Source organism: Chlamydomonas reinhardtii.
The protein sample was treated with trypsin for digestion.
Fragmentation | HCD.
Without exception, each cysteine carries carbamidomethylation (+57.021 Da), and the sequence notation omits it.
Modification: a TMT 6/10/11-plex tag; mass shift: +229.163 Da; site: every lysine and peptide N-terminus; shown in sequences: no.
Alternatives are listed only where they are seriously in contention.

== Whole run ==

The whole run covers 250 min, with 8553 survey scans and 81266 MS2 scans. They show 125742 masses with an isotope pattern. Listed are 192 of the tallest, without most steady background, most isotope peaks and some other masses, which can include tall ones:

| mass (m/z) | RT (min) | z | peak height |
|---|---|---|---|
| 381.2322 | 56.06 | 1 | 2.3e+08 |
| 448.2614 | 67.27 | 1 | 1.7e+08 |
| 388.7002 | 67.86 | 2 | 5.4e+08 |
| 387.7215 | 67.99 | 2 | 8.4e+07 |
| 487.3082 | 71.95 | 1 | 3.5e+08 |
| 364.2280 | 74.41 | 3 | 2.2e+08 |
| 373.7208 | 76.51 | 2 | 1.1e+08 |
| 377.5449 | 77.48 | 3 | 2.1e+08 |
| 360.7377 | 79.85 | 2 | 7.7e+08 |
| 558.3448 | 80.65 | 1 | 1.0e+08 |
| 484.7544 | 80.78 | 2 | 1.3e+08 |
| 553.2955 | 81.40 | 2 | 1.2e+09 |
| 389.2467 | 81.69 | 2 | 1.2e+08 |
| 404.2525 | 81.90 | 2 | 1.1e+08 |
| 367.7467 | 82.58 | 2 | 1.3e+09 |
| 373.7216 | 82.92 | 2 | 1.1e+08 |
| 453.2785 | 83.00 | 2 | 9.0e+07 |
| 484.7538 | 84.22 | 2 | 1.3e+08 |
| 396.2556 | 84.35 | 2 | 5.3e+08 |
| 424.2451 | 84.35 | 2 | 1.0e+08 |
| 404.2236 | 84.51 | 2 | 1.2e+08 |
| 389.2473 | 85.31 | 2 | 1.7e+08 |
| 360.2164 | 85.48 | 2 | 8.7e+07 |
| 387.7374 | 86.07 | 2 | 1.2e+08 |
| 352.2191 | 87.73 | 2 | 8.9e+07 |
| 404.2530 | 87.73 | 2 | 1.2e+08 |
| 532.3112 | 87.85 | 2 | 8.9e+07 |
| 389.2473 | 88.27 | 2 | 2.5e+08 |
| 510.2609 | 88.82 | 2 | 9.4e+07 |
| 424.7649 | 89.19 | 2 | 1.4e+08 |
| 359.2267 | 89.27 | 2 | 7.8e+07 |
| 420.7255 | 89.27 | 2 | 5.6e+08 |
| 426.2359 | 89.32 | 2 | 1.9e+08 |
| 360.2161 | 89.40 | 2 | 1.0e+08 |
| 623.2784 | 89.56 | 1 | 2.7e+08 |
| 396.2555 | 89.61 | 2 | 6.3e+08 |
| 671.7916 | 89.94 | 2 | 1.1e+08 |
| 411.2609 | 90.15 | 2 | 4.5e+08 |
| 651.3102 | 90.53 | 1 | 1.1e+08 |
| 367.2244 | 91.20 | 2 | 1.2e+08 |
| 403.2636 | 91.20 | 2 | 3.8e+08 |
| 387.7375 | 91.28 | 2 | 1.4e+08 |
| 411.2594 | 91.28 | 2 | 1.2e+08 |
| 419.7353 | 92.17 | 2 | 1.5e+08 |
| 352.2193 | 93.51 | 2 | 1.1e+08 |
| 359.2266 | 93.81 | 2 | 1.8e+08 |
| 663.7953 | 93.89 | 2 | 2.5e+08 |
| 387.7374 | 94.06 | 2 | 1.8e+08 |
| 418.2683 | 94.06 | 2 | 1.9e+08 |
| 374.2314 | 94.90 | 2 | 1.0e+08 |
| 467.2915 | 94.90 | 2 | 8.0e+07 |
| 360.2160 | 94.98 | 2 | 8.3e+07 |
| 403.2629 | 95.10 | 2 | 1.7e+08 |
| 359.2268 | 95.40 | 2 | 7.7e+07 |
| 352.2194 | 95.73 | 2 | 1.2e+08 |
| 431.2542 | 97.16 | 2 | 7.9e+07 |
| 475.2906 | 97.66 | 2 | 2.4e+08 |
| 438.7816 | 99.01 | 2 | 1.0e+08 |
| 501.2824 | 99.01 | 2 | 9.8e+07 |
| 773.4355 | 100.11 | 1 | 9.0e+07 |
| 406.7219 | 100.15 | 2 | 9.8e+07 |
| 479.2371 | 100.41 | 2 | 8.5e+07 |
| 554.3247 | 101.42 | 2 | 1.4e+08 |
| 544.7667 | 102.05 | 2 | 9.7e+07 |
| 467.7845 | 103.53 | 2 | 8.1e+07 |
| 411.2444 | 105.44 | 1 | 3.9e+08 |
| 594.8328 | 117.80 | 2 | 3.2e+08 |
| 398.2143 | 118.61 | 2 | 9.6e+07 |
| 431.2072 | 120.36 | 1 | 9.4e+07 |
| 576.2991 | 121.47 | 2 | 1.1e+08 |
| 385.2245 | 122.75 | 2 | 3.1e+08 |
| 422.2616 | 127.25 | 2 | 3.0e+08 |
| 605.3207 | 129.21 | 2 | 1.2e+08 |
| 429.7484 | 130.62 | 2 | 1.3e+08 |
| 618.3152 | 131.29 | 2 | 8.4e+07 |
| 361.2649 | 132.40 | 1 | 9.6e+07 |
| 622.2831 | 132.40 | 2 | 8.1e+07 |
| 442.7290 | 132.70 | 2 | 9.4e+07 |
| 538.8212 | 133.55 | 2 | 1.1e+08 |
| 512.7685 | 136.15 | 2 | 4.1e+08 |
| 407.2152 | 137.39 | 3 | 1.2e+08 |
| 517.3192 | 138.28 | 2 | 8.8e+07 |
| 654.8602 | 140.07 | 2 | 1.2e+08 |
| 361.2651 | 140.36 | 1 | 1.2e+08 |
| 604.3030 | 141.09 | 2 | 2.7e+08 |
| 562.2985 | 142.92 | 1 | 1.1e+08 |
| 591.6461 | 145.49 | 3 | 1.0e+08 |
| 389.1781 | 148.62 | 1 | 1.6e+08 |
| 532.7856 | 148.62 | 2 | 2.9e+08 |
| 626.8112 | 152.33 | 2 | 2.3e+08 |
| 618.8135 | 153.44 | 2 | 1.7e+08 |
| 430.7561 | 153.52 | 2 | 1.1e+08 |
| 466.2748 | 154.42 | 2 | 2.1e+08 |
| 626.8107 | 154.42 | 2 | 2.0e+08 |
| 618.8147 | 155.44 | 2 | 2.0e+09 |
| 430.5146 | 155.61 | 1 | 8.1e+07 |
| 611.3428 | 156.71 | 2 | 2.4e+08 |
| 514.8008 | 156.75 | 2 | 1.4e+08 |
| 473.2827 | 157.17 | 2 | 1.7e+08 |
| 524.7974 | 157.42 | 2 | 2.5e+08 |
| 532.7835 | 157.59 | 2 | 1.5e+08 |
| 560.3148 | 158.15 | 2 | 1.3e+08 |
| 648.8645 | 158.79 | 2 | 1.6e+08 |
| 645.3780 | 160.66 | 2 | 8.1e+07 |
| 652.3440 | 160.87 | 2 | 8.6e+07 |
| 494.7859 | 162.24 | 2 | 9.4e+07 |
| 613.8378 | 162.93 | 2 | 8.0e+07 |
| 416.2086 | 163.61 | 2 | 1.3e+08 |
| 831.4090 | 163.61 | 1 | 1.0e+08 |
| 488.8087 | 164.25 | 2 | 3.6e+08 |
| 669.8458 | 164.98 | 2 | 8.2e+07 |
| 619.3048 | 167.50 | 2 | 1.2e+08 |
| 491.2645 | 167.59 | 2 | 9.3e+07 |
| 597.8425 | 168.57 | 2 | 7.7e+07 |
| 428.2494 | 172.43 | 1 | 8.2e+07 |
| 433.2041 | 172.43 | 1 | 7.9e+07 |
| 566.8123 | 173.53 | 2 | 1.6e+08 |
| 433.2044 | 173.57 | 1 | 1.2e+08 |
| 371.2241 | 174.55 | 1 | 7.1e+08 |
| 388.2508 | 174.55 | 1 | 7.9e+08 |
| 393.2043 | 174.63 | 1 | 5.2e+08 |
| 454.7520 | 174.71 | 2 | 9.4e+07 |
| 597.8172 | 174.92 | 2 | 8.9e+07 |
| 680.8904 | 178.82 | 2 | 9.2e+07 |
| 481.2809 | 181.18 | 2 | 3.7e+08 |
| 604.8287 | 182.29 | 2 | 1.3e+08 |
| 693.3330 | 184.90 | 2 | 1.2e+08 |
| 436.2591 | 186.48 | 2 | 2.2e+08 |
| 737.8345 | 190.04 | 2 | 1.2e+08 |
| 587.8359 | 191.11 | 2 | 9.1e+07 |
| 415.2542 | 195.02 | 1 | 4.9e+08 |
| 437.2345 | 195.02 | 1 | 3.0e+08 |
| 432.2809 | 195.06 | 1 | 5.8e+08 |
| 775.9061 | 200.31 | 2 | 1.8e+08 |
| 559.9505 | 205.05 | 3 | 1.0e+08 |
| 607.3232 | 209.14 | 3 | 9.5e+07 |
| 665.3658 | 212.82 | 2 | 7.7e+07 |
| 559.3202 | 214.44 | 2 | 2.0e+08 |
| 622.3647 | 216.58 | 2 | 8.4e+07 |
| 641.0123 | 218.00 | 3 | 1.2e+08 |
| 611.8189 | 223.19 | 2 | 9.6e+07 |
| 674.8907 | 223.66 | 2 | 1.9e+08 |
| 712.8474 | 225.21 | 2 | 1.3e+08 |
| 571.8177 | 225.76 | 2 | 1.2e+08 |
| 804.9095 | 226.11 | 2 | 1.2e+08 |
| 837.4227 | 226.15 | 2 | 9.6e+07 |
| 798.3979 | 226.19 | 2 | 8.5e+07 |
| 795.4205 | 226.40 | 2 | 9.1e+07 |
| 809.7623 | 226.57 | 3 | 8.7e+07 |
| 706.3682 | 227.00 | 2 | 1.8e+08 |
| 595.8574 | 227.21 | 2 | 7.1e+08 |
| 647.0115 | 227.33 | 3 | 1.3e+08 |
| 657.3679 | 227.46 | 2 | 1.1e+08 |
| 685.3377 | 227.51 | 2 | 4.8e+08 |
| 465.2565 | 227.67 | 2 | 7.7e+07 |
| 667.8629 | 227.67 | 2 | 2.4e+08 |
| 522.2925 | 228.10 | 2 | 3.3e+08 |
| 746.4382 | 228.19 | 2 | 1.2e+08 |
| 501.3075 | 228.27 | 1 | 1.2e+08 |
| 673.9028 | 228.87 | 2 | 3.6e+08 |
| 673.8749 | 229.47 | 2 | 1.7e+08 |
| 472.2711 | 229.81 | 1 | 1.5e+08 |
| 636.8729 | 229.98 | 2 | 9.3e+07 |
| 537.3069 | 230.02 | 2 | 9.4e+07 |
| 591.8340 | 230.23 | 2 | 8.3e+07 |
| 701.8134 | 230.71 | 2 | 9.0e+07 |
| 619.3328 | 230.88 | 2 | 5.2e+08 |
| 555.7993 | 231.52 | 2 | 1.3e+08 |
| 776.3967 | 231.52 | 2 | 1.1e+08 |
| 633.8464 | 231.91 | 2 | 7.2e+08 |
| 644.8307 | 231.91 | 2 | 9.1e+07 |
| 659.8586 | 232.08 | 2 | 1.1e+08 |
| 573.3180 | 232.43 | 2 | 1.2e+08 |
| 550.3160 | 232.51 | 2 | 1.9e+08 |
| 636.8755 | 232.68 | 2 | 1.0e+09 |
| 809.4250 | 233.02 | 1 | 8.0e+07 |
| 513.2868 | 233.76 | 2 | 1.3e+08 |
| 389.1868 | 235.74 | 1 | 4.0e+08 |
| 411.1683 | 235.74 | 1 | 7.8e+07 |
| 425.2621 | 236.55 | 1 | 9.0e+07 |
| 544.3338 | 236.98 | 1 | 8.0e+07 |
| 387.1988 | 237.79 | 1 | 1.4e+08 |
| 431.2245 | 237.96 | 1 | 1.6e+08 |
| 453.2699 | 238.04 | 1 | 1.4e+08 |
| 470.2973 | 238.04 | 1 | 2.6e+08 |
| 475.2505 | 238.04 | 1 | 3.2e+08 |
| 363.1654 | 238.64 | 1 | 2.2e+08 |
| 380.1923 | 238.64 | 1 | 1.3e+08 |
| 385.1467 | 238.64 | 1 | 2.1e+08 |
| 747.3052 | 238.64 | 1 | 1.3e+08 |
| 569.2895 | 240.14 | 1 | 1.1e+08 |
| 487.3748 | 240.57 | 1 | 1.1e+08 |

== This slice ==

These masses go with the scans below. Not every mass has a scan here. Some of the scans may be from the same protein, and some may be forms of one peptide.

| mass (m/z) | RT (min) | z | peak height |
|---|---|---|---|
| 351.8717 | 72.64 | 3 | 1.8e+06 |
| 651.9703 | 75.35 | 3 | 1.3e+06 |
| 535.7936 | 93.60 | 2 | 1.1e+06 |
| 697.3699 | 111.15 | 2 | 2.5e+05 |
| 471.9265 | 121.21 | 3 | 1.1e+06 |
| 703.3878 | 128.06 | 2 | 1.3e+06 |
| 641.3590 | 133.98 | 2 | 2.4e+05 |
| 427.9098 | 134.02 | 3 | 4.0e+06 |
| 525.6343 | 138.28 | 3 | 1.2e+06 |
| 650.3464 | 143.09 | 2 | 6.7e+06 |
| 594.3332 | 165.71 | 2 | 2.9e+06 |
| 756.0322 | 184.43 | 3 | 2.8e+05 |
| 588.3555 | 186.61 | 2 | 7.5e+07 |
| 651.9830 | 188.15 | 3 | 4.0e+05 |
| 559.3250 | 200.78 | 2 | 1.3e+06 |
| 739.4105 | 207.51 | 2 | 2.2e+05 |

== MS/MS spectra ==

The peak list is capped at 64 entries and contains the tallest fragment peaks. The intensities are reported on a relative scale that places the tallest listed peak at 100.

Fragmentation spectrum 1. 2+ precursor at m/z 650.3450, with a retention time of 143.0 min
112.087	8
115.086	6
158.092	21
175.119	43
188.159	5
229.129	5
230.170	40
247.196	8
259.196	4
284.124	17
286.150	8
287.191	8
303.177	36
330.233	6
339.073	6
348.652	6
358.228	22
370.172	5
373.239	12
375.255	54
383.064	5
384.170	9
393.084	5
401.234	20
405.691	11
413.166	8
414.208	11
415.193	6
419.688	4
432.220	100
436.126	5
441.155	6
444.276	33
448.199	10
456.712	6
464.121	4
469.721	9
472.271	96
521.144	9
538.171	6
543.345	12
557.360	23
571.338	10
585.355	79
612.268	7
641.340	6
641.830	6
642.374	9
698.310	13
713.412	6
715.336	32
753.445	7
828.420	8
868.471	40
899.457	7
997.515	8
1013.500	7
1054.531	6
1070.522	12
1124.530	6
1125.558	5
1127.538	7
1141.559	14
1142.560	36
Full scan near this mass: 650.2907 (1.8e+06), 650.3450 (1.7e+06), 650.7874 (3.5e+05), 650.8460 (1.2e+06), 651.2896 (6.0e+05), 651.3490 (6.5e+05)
Candidate peptides:
1) GNALPADEGAR (very high, 99%)
Source protein: Uncharacterized protein (CHLRE_01g004200v5, A0A2K3E4Z5)
Marked peaks: 112.09 is imm R-NH3, 158.09 is y1-NH3, 175.12 is y1, 229.13 is y2-NH3, 230.17 is intact tag, 259.20 is a1, 284.12 is int(PAD), 286.15 is y3-NH3, 287.19 is b1, 303.18 is y3, 373.24 is a2, 401.23 is b2, 413.17 is int(PADE), 414.21 is y4-H2O, 415.19 is y4-NH3, 432.22 is y4, 444.28 is a3, 472.27 is b3, 557.36 is a4, 585.36 is b4, 641.34 is p-H2O²⁺, 641.83 is p-NH3²⁺, 698.31 is y7-NH3, 715.34 is y7, 753.45 is b6, 828.42 is y8, 868.47 is b7, 899.46 is y9, 997.52 is b8, 1013.50 is y10, 1054.53 is b9

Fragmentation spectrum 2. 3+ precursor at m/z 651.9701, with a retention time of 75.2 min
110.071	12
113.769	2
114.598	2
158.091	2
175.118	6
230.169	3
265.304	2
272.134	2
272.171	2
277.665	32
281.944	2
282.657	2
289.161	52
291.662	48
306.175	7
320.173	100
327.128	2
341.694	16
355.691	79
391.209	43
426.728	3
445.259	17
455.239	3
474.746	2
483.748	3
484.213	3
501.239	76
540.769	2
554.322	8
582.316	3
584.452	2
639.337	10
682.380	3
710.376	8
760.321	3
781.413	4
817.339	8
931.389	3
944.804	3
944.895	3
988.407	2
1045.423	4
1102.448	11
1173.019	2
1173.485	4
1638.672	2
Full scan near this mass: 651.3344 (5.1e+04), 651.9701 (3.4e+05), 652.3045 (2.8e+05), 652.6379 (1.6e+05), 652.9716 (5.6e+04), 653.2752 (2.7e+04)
Candidate peptides:
1) GGTHGAAAGGGGGGGSDPDGGR (very high, 99%)
Source protein: Uncharacterized protein (CHLRE_01g004200v5, A0A2K3E4Z5)
Marked peaks: 110.07 is imm H, 158.09 is y1-NH3, 175.12 is y1, 230.17 is intact tag, 272.13 is y3-NH3, 282.66 is b4-H2O²⁺, 289.16 is y3, 291.66 is b4²⁺, 320.17 is b5²⁺, 327.13 is int(PDGG), 355.69 is b6²⁺, 391.21 is b7²⁺, 426.73 is b8²⁺, 445.26 is b3, 455.24 is b9²⁺, 474.75 is b10-H2O²⁺, 483.75 is b10²⁺, 484.21 is y5-NH3, 501.24 is y5, 540.77 is b12²⁺, 554.32 is a4, 582.32 is b4, 639.34 is b5, 682.38 is a6, 710.38 is b6, 760.32 is y8, 781.41 is b7, 817.34 is y9, 931.39 is y11, 988.41 is y12, 1045.42 is y13, 1102.45 is y14, 1173.49 is y15

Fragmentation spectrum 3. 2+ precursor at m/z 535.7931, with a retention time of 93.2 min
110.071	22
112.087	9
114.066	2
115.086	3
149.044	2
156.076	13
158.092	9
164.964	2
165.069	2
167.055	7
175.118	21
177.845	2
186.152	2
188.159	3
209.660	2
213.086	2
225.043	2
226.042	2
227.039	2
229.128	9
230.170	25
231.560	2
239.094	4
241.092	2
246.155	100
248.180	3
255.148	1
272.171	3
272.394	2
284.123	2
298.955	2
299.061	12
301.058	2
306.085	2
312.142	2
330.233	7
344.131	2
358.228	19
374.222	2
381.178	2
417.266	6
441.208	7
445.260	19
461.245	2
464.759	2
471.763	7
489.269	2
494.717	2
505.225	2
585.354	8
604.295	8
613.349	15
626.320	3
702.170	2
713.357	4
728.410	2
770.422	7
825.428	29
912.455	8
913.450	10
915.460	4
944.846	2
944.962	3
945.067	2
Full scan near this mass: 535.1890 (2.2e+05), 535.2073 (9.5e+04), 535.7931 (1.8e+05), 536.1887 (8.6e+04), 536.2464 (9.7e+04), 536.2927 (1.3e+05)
Candidate peptides:
1) QSPAPDAR (high, 90%)
Source protein: non-specific serine/threonine protein kinase (CHLRE_10g443300v5, Q6UPR1)
Marked peaks: 112.09 is imm R-NH3, 158.09 is y1-NH3, 175.12 is y1, 213.09 is int(PD), 229.13 is y2-NH3, 230.17 is intact tag, 246.16 is y2, 284.12 is int(APD), 330.23 is a1, 358.23 is b1, 381.18 is int(PAPD), 417.27 is a2, 441.21 is y4-NH3, 445.26 is b2, 585.35 is a4, 613.35 is b4, 626.32 is y6, 713.36 is y7, 825.43 is b6

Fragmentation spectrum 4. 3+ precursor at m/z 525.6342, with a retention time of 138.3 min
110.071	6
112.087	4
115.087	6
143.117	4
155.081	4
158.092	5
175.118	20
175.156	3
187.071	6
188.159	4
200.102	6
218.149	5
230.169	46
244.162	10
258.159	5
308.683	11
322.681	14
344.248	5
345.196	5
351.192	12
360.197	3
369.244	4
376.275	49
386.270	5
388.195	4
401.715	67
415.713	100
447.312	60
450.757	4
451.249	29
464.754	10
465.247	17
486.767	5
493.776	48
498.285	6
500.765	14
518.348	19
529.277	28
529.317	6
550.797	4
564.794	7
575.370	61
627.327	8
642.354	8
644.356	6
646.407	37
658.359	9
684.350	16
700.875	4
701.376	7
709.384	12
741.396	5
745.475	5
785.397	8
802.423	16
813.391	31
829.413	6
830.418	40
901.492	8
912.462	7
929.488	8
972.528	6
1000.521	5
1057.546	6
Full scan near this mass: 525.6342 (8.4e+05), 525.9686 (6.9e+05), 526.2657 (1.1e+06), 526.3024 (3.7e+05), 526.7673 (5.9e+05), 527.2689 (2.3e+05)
Candidate peptides:
1) REEGEVAGAAK (very high, 99%)
Source protein: EF-hand domain-containing protein (CHLRE_01g018700v5, A0A2K3E5X2)
Marked peaks: 112.09 is imm R-NH3, 187.07 is int(EG), 200.10 is int(AGA), 230.17 is intact tag, 258.16 is b2²⁺, 322.68 is b3²⁺, 351.19 is b4²⁺, 376.28 is y1, 386.27 is b1, 415.71 is b5²⁺, 447.31 is y2, 465.25 is b6²⁺, 498.29 is b2-NH3, 500.77 is b7²⁺, 518.35 is y3, 529.28 is b8²⁺, 564.79 is b9²⁺, 575.37 is y4, 627.33 is b3-NH3, 644.36 is b3, 646.41 is y5, 684.35 is b4-NH3, 701.38 is b4, 745.48 is y6, 802.42 is a5, 813.39 is b5-NH3, 830.42 is b5, 901.49 is a6, 912.46 is b6-NH3, 929.49 is b6, 972.53 is a7, 1000.52 is b7, 1057.55 is b8

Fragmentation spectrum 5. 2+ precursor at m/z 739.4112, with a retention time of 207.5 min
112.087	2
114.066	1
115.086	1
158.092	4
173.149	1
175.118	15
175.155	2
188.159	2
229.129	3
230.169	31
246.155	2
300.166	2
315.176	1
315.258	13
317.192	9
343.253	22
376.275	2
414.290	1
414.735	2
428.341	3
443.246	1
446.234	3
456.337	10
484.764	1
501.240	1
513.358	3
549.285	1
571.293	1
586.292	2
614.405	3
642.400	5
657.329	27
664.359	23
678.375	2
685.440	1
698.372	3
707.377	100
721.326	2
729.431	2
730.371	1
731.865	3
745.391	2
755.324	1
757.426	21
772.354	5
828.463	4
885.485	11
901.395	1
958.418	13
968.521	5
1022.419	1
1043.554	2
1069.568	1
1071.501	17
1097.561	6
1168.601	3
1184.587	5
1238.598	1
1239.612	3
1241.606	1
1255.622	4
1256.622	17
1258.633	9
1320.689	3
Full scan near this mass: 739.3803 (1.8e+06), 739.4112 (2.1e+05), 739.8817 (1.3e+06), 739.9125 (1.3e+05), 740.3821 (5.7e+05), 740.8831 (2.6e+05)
Candidate peptides:
1) LASEDEVEK (moderate, 65%)
Source protein: DnaJ homolog subfamily C member 2 (CHLRE_01g003376v5, Q6JX09), if the peptide is right
Marked peaks: 230.17 is intact tag, 315.26 is a1, 343.25 is b1, 376.28 is y1, 414.29 is b2, 745.39 is b5
Another precursor seems to contribute: LLGEDAGM[Oxidation]EAAR [z=2] - 175.12 is y1, 246.16 is y2, 317.19 is y3, 446.23 is y4, 456.34 is b2, 513.36 is b3, 642.40 is b4, 721.33 is y7, 757.43 is b5, 828.46 is b6, 885.49 is b7, 1022.42 is y10

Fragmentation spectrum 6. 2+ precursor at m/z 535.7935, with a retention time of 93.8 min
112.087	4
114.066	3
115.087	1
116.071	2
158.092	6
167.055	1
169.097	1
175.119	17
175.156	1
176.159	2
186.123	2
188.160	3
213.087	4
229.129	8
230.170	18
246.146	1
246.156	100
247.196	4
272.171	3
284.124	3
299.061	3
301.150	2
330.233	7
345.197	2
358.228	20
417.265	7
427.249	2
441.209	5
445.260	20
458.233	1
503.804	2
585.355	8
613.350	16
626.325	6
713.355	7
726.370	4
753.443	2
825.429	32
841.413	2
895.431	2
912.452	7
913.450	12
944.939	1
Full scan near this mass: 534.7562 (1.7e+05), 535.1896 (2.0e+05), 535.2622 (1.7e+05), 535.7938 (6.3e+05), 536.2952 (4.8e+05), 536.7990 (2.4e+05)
Same precursor as scan 3. Shared peaks include that scan's b1, b2, b4, b6, y1, y2, y6 and y7.
Candidate peptides:
1) QSPAPDAR (very high, 98%)
Source protein: non-specific serine/threonine protein kinase (CHLRE_10g443300v5, Q6UPR1)
Marked peaks: 112.09 is imm R-NH3, 158.09 is y1-NH3, 169.10 is int(PA), 175.12 is y1, 213.09 is int(PD), 229.13 is y2-NH3, 230.17 is intact tag, 246.16 is y2, 284.12 is int(APD), 330.23 is a1, 358.23 is b1, 417.27 is a2, 427.25 is b2-H2O, 441.21 is y4-NH3, 445.26 is b2, 458.23 is y4, 585.36 is a4, 613.35 is b4, 626.33 is y6, 713.36 is y7, 825.43 is b6

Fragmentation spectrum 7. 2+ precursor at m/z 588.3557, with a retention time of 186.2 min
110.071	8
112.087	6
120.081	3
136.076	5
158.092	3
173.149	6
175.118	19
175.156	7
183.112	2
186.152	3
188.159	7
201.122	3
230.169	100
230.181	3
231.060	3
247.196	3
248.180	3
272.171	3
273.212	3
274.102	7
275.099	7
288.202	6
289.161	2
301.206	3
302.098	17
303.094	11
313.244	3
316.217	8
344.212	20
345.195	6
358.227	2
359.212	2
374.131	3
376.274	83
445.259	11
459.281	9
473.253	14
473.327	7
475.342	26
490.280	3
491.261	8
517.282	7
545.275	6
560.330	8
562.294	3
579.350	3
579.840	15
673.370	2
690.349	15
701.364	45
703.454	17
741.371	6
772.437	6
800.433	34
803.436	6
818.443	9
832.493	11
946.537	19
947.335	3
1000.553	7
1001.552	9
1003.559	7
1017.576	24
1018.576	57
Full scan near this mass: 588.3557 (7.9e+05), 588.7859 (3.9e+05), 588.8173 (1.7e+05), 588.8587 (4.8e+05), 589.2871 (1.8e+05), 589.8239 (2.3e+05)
Candidate peptides: unknown

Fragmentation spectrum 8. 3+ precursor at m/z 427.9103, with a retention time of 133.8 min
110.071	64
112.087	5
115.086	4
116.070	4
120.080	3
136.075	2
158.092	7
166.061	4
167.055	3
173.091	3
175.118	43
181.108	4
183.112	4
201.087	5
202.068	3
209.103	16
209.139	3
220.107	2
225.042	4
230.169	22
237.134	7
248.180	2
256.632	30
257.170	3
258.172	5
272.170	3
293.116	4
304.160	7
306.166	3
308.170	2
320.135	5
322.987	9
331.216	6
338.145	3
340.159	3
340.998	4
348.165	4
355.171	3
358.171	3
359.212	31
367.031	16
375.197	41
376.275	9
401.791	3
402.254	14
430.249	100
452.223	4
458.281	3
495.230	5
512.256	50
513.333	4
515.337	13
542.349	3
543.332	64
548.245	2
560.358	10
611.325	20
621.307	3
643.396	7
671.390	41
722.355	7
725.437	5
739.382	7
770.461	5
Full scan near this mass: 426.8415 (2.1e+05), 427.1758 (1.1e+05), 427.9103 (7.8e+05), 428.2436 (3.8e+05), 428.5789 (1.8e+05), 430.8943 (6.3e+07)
Candidate peptides:
1) EAIQVHAER (very high, 99%)
Source protein: Uncharacterized protein (CHLRE_01g004200v5, A0A2K3E4Z5)
Marked peaks: 110.07 is imm H, 112.09 is imm R-NH3, 158.09 is y1-NH3, 173.09 is int(AE-CO), 175.12 is y1, 181.11 is int(HA-CO), 201.09 is int(AE), 209.10 is int(HA), 209.14 is int(VH-CO), 230.17 is intact tag, 237.13 is int(VH), 256.63 is y4²⁺, 304.16 is y2, 306.17 is y5²⁺, 308.17 is int(VHA), 320.14 is int(HAE-H2O), 331.22 is a1, 338.15 is int(HAE), 358.17 is y3-NH3, 359.21 is b1, 375.20 is y3, 402.25 is a2, 430.25 is b2, 495.23 is y4-NH3, 512.26 is y4, 515.34 is a3, 543.33 is b3, 611.33 is y5, 643.40 is a4, 671.39 is b4, 722.36 is y6-NH3, 739.38 is y6, 770.46 is b5

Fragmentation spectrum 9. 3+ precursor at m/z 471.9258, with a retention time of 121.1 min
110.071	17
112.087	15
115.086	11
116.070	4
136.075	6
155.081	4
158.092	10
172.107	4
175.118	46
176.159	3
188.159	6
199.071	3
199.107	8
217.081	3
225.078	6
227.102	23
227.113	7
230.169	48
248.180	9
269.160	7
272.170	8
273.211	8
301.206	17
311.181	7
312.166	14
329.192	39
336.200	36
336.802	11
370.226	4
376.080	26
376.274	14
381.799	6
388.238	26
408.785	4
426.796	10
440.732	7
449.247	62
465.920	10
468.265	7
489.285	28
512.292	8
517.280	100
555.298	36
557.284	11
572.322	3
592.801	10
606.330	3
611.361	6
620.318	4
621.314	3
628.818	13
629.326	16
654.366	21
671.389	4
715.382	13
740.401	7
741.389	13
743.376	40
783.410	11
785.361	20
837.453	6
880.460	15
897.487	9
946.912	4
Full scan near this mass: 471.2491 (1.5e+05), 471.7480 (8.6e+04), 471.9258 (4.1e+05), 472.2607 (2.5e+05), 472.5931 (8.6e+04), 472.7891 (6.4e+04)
Candidate peptides:
1) ASEPEVSRPGR (very high, 99%)
Source protein: Uncharacterized protein (CHLRE_01g004200v5, A0A2K3E4Z5)
Marked peaks: 112.09 is imm R-NH3, 155.08 is int(PG), 158.09 is y1-NH3, 175.12 is y1, 199.07 is int(SE-H2O), 199.11 is int(EP-CO), 217.08 is int(SE), 227.10 is int(EP), 230.17 is intact tag, 273.21 is a1, 301.21 is b1, 311.18 is y3-H2O, 312.17 is y3-NH3, 329.19 is y3, 336.20 is y6²⁺, 370.23 is b2-H2O, 388.24 is b2, 440.73 is y8-NH3²⁺, 449.25 is y8²⁺, 465.92 is p-H2O³⁺, 468.27 is y4-NH3, 489.29 is a3, 517.28 is b3, 555.30 is y5-NH3, 557.28 is y10²⁺, 572.32 is y5, 654.37 is y6-NH3, 671.39 is y6, 715.38 is a5, 743.38 is b5, 783.41 is y7-NH3, 880.46 is y8-NH3, 897.49 is y8

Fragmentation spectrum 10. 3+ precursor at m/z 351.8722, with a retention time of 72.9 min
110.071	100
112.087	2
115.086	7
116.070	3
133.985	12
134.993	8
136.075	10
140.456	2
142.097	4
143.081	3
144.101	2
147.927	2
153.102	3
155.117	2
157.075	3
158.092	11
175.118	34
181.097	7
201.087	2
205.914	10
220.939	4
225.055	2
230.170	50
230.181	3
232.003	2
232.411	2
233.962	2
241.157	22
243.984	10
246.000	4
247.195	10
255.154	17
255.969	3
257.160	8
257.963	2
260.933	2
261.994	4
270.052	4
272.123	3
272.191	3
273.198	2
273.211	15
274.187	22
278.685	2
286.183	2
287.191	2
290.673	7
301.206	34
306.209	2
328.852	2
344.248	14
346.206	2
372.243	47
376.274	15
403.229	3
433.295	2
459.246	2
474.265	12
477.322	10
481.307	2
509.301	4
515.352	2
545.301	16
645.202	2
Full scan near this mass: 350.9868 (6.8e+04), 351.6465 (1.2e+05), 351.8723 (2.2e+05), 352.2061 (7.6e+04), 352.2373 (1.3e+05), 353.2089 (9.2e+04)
Candidate peptides:
1) AAHAAEVR (high, 90%)
Source protein: Uncharacterized protein (CHLRE_01g004200v5, A0A2K3E4Z5)
Marked peaks: 110.07 is imm H, 112.09 is imm R-NH3, 115.09 is int(AA-CO), 143.08 is int(AA), 158.09 is y1-NH3, 175.12 is y1, 201.09 is int(AE), 230.17 is intact tag, 255.15 is b3²⁺, 257.16 is y2-NH3, 272.12 is int(AAE), 273.21 is a1, 274.19 is y2, 290.67 is b4²⁺, 301.21 is b1, 344.25 is a2, 372.24 is b2, 403.23 is y3, 474.27 is y4, 481.31 is a3, 509.30 is b3, 545.30 is y5

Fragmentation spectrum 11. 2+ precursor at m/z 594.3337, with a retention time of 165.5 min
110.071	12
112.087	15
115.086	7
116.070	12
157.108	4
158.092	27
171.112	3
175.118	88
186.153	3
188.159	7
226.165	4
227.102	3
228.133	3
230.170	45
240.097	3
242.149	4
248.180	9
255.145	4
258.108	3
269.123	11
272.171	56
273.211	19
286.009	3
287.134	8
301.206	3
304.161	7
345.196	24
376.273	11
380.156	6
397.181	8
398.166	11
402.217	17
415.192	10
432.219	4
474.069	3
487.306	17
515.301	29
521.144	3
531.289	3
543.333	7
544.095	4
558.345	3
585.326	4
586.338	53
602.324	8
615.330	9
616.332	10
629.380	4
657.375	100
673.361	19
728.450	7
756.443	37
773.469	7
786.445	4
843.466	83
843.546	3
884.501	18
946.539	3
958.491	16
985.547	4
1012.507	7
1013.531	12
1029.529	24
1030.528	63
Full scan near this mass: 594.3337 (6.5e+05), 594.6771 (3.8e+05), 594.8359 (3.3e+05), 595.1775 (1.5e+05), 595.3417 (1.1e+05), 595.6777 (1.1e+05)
Candidate peptides:
1) DGIAAVQER (very high, 99%)
Source protein: non-specific serine/threonine protein kinase (CHLRE_10g443300v5, Q6UPR1)
Marked peaks: 112.09 is imm R-NH3, 157.11 is y1-H2O, 158.09 is y1-NH3, 171.11 is int(GI), 175.12 is y1, 228.13 is int(VQ), 230.17 is intact tag, 240.10 is int(QE-H2O), 242.15 is int(GIA), 258.11 is int(QE), 287.13 is y2-NH3, 304.16 is y2, 345.20 is b1, 402.22 is b2, 415.19 is y3-NH3, 432.22 is y3, 487.31 is a3, 515.30 is b3, 531.29 is y4, 558.35 is a4, 585.33 is p-H2O²⁺, 586.34 is b4, 602.32 is y5, 629.38 is a5, 657.38 is b5, 673.36 is y6, 728.45 is a6, 756.44 is b6, 786.45 is y7, 843.47 is y8, 884.50 is b7

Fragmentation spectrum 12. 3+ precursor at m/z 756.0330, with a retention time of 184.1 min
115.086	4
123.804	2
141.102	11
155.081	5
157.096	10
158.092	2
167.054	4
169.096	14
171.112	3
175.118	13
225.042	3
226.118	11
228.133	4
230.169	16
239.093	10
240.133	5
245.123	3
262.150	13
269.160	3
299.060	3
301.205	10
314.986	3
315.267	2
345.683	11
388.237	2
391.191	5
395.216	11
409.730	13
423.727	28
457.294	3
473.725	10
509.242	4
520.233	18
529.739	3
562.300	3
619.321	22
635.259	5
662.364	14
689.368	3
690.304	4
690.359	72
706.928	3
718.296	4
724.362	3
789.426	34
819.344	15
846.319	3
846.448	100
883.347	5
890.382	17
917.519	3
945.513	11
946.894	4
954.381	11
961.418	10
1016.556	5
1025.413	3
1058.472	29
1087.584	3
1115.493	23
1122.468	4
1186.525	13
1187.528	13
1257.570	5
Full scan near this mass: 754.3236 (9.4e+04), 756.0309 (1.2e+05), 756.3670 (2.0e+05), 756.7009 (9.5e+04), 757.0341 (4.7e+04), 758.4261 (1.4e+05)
Candidate peptides:
1) ASSSGAVGVAAGPAATM[Oxidation]DEESR (very high, 99%)
Source protein: Uncharacterized protein (CHLRE_01g004200v5, A0A2K3E4Z5)
Marked peaks: 141.10 is int(PA-CO), 155.08 is int(GP), 157.10 is int(VG), 158.09 is y1-NH3, 169.10 is int(PA), 171.11 is int(AV), 175.12 is y1, 226.12 is int(AGP), 228.13 is int(GAV), 230.17 is intact tag, 240.13 is int(PAA), 245.12 is y2-NH3, 262.15 is y2, 301.21 is b1, 388.24 is b2, 391.19 is y3, 520.23 is y4, 562.30 is b4, 619.32 is b5, 635.26 is y5, 662.36 is a6, 690.36 is b6, 718.30 is y6-CH4SO, 789.43 is b7, 819.34 is y7-CH4SO, 846.45 is b8, 883.35 is y7, 890.38 is y8-CH4SO, 917.52 is a9, 945.51 is b9, 954.38 is y8, 961.42 is y9-CH4SO, 1016.56 is b10, 1025.41 is y9, 1058.47 is y10-CH4SO, 1087.58 is b11, 1115.49 is y11-CH4SO, 1122.47 is y10, 1186.53 is y12-CH4SO, 1187.53 is y12-CH4SO 13C, 1257.57 is y13-CH4SO

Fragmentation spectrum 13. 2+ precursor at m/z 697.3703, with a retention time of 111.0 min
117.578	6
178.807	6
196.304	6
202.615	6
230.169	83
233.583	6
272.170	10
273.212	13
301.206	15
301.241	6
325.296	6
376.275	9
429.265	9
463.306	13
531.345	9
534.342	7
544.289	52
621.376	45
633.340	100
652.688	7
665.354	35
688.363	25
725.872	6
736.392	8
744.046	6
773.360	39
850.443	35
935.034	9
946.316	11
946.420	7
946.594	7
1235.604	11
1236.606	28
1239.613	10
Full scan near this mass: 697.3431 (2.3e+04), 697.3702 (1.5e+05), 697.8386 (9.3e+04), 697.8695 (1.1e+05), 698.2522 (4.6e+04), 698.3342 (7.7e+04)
Candidate peptides:
1) AQDGGDSASK (very high, 99%)
Source protein: EF-hand domain-containing protein (CHLRE_01g018700v5, A0A2K3E5X2)
Marked peaks: 230.17 is intact tag, 273.21 is a1, 301.21 is b1, 376.28 is y1, 429.27 is b2, 463.31 is y2, 534.34 is y3, 544.29 is b3, 621.38 is y4, 688.36 is p-H2O²⁺, 773.36 is b6, 850.44 is y7

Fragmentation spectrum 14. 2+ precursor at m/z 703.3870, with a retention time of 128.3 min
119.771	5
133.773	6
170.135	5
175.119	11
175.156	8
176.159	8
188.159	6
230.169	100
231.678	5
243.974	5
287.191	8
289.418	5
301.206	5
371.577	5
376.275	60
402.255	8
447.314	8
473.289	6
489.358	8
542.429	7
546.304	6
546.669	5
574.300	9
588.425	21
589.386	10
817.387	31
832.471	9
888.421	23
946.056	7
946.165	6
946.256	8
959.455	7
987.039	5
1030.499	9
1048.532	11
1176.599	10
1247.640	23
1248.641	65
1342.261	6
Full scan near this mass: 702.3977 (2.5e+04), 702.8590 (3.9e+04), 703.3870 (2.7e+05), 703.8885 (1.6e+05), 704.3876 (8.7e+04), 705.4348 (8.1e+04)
Candidate peptides:
1) GASEGGEAAAK (high, 90%)
Source protein: UspA domain-containing protein (CHLRE_10g449700v5, A0A2K3DB40)
Marked peaks: 230.17 is intact tag, 287.19 is b1, 376.28 is y1, 447.31 is y2, 546.30 is a4, 574.30 is b4, 589.39 is y4, 817.39 is b7, 832.47 is y7, 888.42 is b8, 959.46 is b9, 1030.50 is b10

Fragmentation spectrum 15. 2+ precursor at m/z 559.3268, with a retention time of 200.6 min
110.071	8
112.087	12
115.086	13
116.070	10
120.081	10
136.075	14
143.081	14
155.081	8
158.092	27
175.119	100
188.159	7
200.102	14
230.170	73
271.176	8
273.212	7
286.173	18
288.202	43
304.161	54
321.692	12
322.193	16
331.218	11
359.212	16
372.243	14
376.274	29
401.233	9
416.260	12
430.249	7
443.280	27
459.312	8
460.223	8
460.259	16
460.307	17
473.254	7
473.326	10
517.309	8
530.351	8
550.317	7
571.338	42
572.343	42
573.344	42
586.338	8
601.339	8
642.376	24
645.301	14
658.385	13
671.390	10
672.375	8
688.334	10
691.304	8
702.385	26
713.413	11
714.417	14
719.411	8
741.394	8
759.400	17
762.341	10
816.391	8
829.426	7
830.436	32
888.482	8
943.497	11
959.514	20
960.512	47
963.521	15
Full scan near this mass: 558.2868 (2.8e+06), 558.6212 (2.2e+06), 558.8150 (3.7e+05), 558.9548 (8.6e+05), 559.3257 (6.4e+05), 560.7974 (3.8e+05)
Candidate peptides:
1) TELEQLR (moderate, 80%)
Source protein: UspA domain-containing protein (CHLRE_10g449700v5, A0A2K3DB40), if the peptide is right
Marked peaks: 112.09 is imm R-NH3, 158.09 is y1-NH3, 175.12 is y1, 230.17 is intact tag, 271.18 is y2-NH3, 288.20 is y2, 331.22 is b1, 416.26 is y3, 460.26 is b2, 550.32 is p-H2O²⁺, 573.34 is b3, 658.39 is y5, 702.39 is b4, 830.44 is b5

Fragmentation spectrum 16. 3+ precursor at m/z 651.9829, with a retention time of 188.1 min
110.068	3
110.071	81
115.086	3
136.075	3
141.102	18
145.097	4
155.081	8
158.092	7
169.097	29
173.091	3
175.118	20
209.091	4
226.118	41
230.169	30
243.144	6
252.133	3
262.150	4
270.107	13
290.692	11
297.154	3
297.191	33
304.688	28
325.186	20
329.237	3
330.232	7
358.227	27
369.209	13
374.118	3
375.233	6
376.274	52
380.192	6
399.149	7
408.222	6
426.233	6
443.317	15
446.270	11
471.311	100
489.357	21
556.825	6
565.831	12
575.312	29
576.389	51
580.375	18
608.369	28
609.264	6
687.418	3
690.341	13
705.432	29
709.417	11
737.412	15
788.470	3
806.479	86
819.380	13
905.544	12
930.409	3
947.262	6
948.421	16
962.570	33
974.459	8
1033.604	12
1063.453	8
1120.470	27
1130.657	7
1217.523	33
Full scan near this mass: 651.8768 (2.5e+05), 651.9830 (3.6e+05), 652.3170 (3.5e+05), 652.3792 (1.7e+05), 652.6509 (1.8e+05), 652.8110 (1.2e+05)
Candidate peptides:
1) GALHEPGDEEDEALSR (very high, 99%)
Source protein: Uncharacterized protein (CHLRE_01g004200v5, A0A2K3E4Z5)
Marked peaks: 110.07 is imm H, 155.08 is int(PG), 158.09 is y1-NH3, 175.12 is y1, 230.17 is intact tag, 262.15 is y2, 270.11 is int(PGD), 304.69 is b4²⁺, 330.23 is a2, 358.23 is b2, 369.21 is b5²⁺, 374.12 is int(DEE), 375.23 is y3, 380.19 is int(LHE), 399.15 is int(EPGD), 443.32 is a3, 446.27 is y4, 471.31 is b3, 575.31 is y5, 580.38 is a4, 608.37 is b4, 609.26 is y11²⁺, 690.34 is y6, 709.42 is a5, 737.41 is b5, 819.38 is y7, 930.41 is y8-H2O, 948.42 is y8, 1063.45 is y9, 1120.47 is y10, 1217.52 is y11

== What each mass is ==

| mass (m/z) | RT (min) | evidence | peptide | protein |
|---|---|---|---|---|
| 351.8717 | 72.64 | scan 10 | AAHAAEVR | Uncharacterized protein (A0A2K3E4Z5) |
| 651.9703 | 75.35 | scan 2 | GGTHGAAAGGGGGGGSDPDGGR | Uncharacterized protein (A0A2K3E4Z5) |
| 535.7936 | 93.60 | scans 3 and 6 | QSPAPDAR | non-specific serine/threonine protein kinase (Q6UPR1) |
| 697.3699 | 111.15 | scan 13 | AQDGGDSASK | EF-hand domain-containing protein (A0A2K3E5X2) |
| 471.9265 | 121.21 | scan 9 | ASEPEVSRPGR | Uncharacterized protein (A0A2K3E4Z5) |
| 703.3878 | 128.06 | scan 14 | GASEGGEAAAK | UspA domain-containing protein (A0A2K3DB40) |
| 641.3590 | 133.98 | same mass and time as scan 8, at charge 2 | EAIQVHAER | Uncharacterized protein (A0A2K3E4Z5) |
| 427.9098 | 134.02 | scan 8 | EAIQVHAER | Uncharacterized protein (A0A2K3E4Z5) |
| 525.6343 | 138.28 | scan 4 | REEGEVAGAAK | EF-hand domain-containing protein (A0A2K3E5X2) |
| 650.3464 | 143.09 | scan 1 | GNALPADEGAR | Uncharacterized protein (A0A2K3E4Z5) |
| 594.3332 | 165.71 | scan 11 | DGIAAVQER | non-specific serine/threonine protein kinase (Q6UPR1) |
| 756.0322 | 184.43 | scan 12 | ASSSGAVGVAAGPAATM[Oxidation]DEESR | Uncharacterized protein (A0A2K3E4Z5) |
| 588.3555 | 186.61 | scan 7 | no label | - |
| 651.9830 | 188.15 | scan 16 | GALHEPGDEEDEALSR | Uncharacterized protein (A0A2K3E4Z5) |
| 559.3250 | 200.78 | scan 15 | TELEQLR (uncertain) | UspA domain-containing protein (A0A2K3DB40), if the peptide is right |
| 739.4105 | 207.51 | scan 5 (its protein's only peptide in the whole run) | LASEDEVEK (uncertain) | DnaJ homolog subfamily C member 2 (Q6JX09), if the peptide is right (rests on one peptide) |

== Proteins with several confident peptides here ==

- Scans 1, 2, 8, 9, 10, 12 and 16: 7 peptides of Uncharacterized protein (CHLRE_01g004200v5, A0A2K3E4Z5). These scans cover residues 4-14, 69-101, 125-146, 521-528, 838-853 and 940-948 of its 1031 residues.
- Scans 3, 6 and 11: 2 peptides of non-specific serine/threonine protein kinase (CHLRE_10g443300v5, Q6UPR1). These scans cover residues 637-644 and 723-731 of its 812 residues.
- Scans 4 and 13: 2 peptides of EF-hand domain-containing protein (CHLRE_01g018700v5, A0A2K3E5X2). These scans cover residues 193-203 and 390-399 of its 660 residues.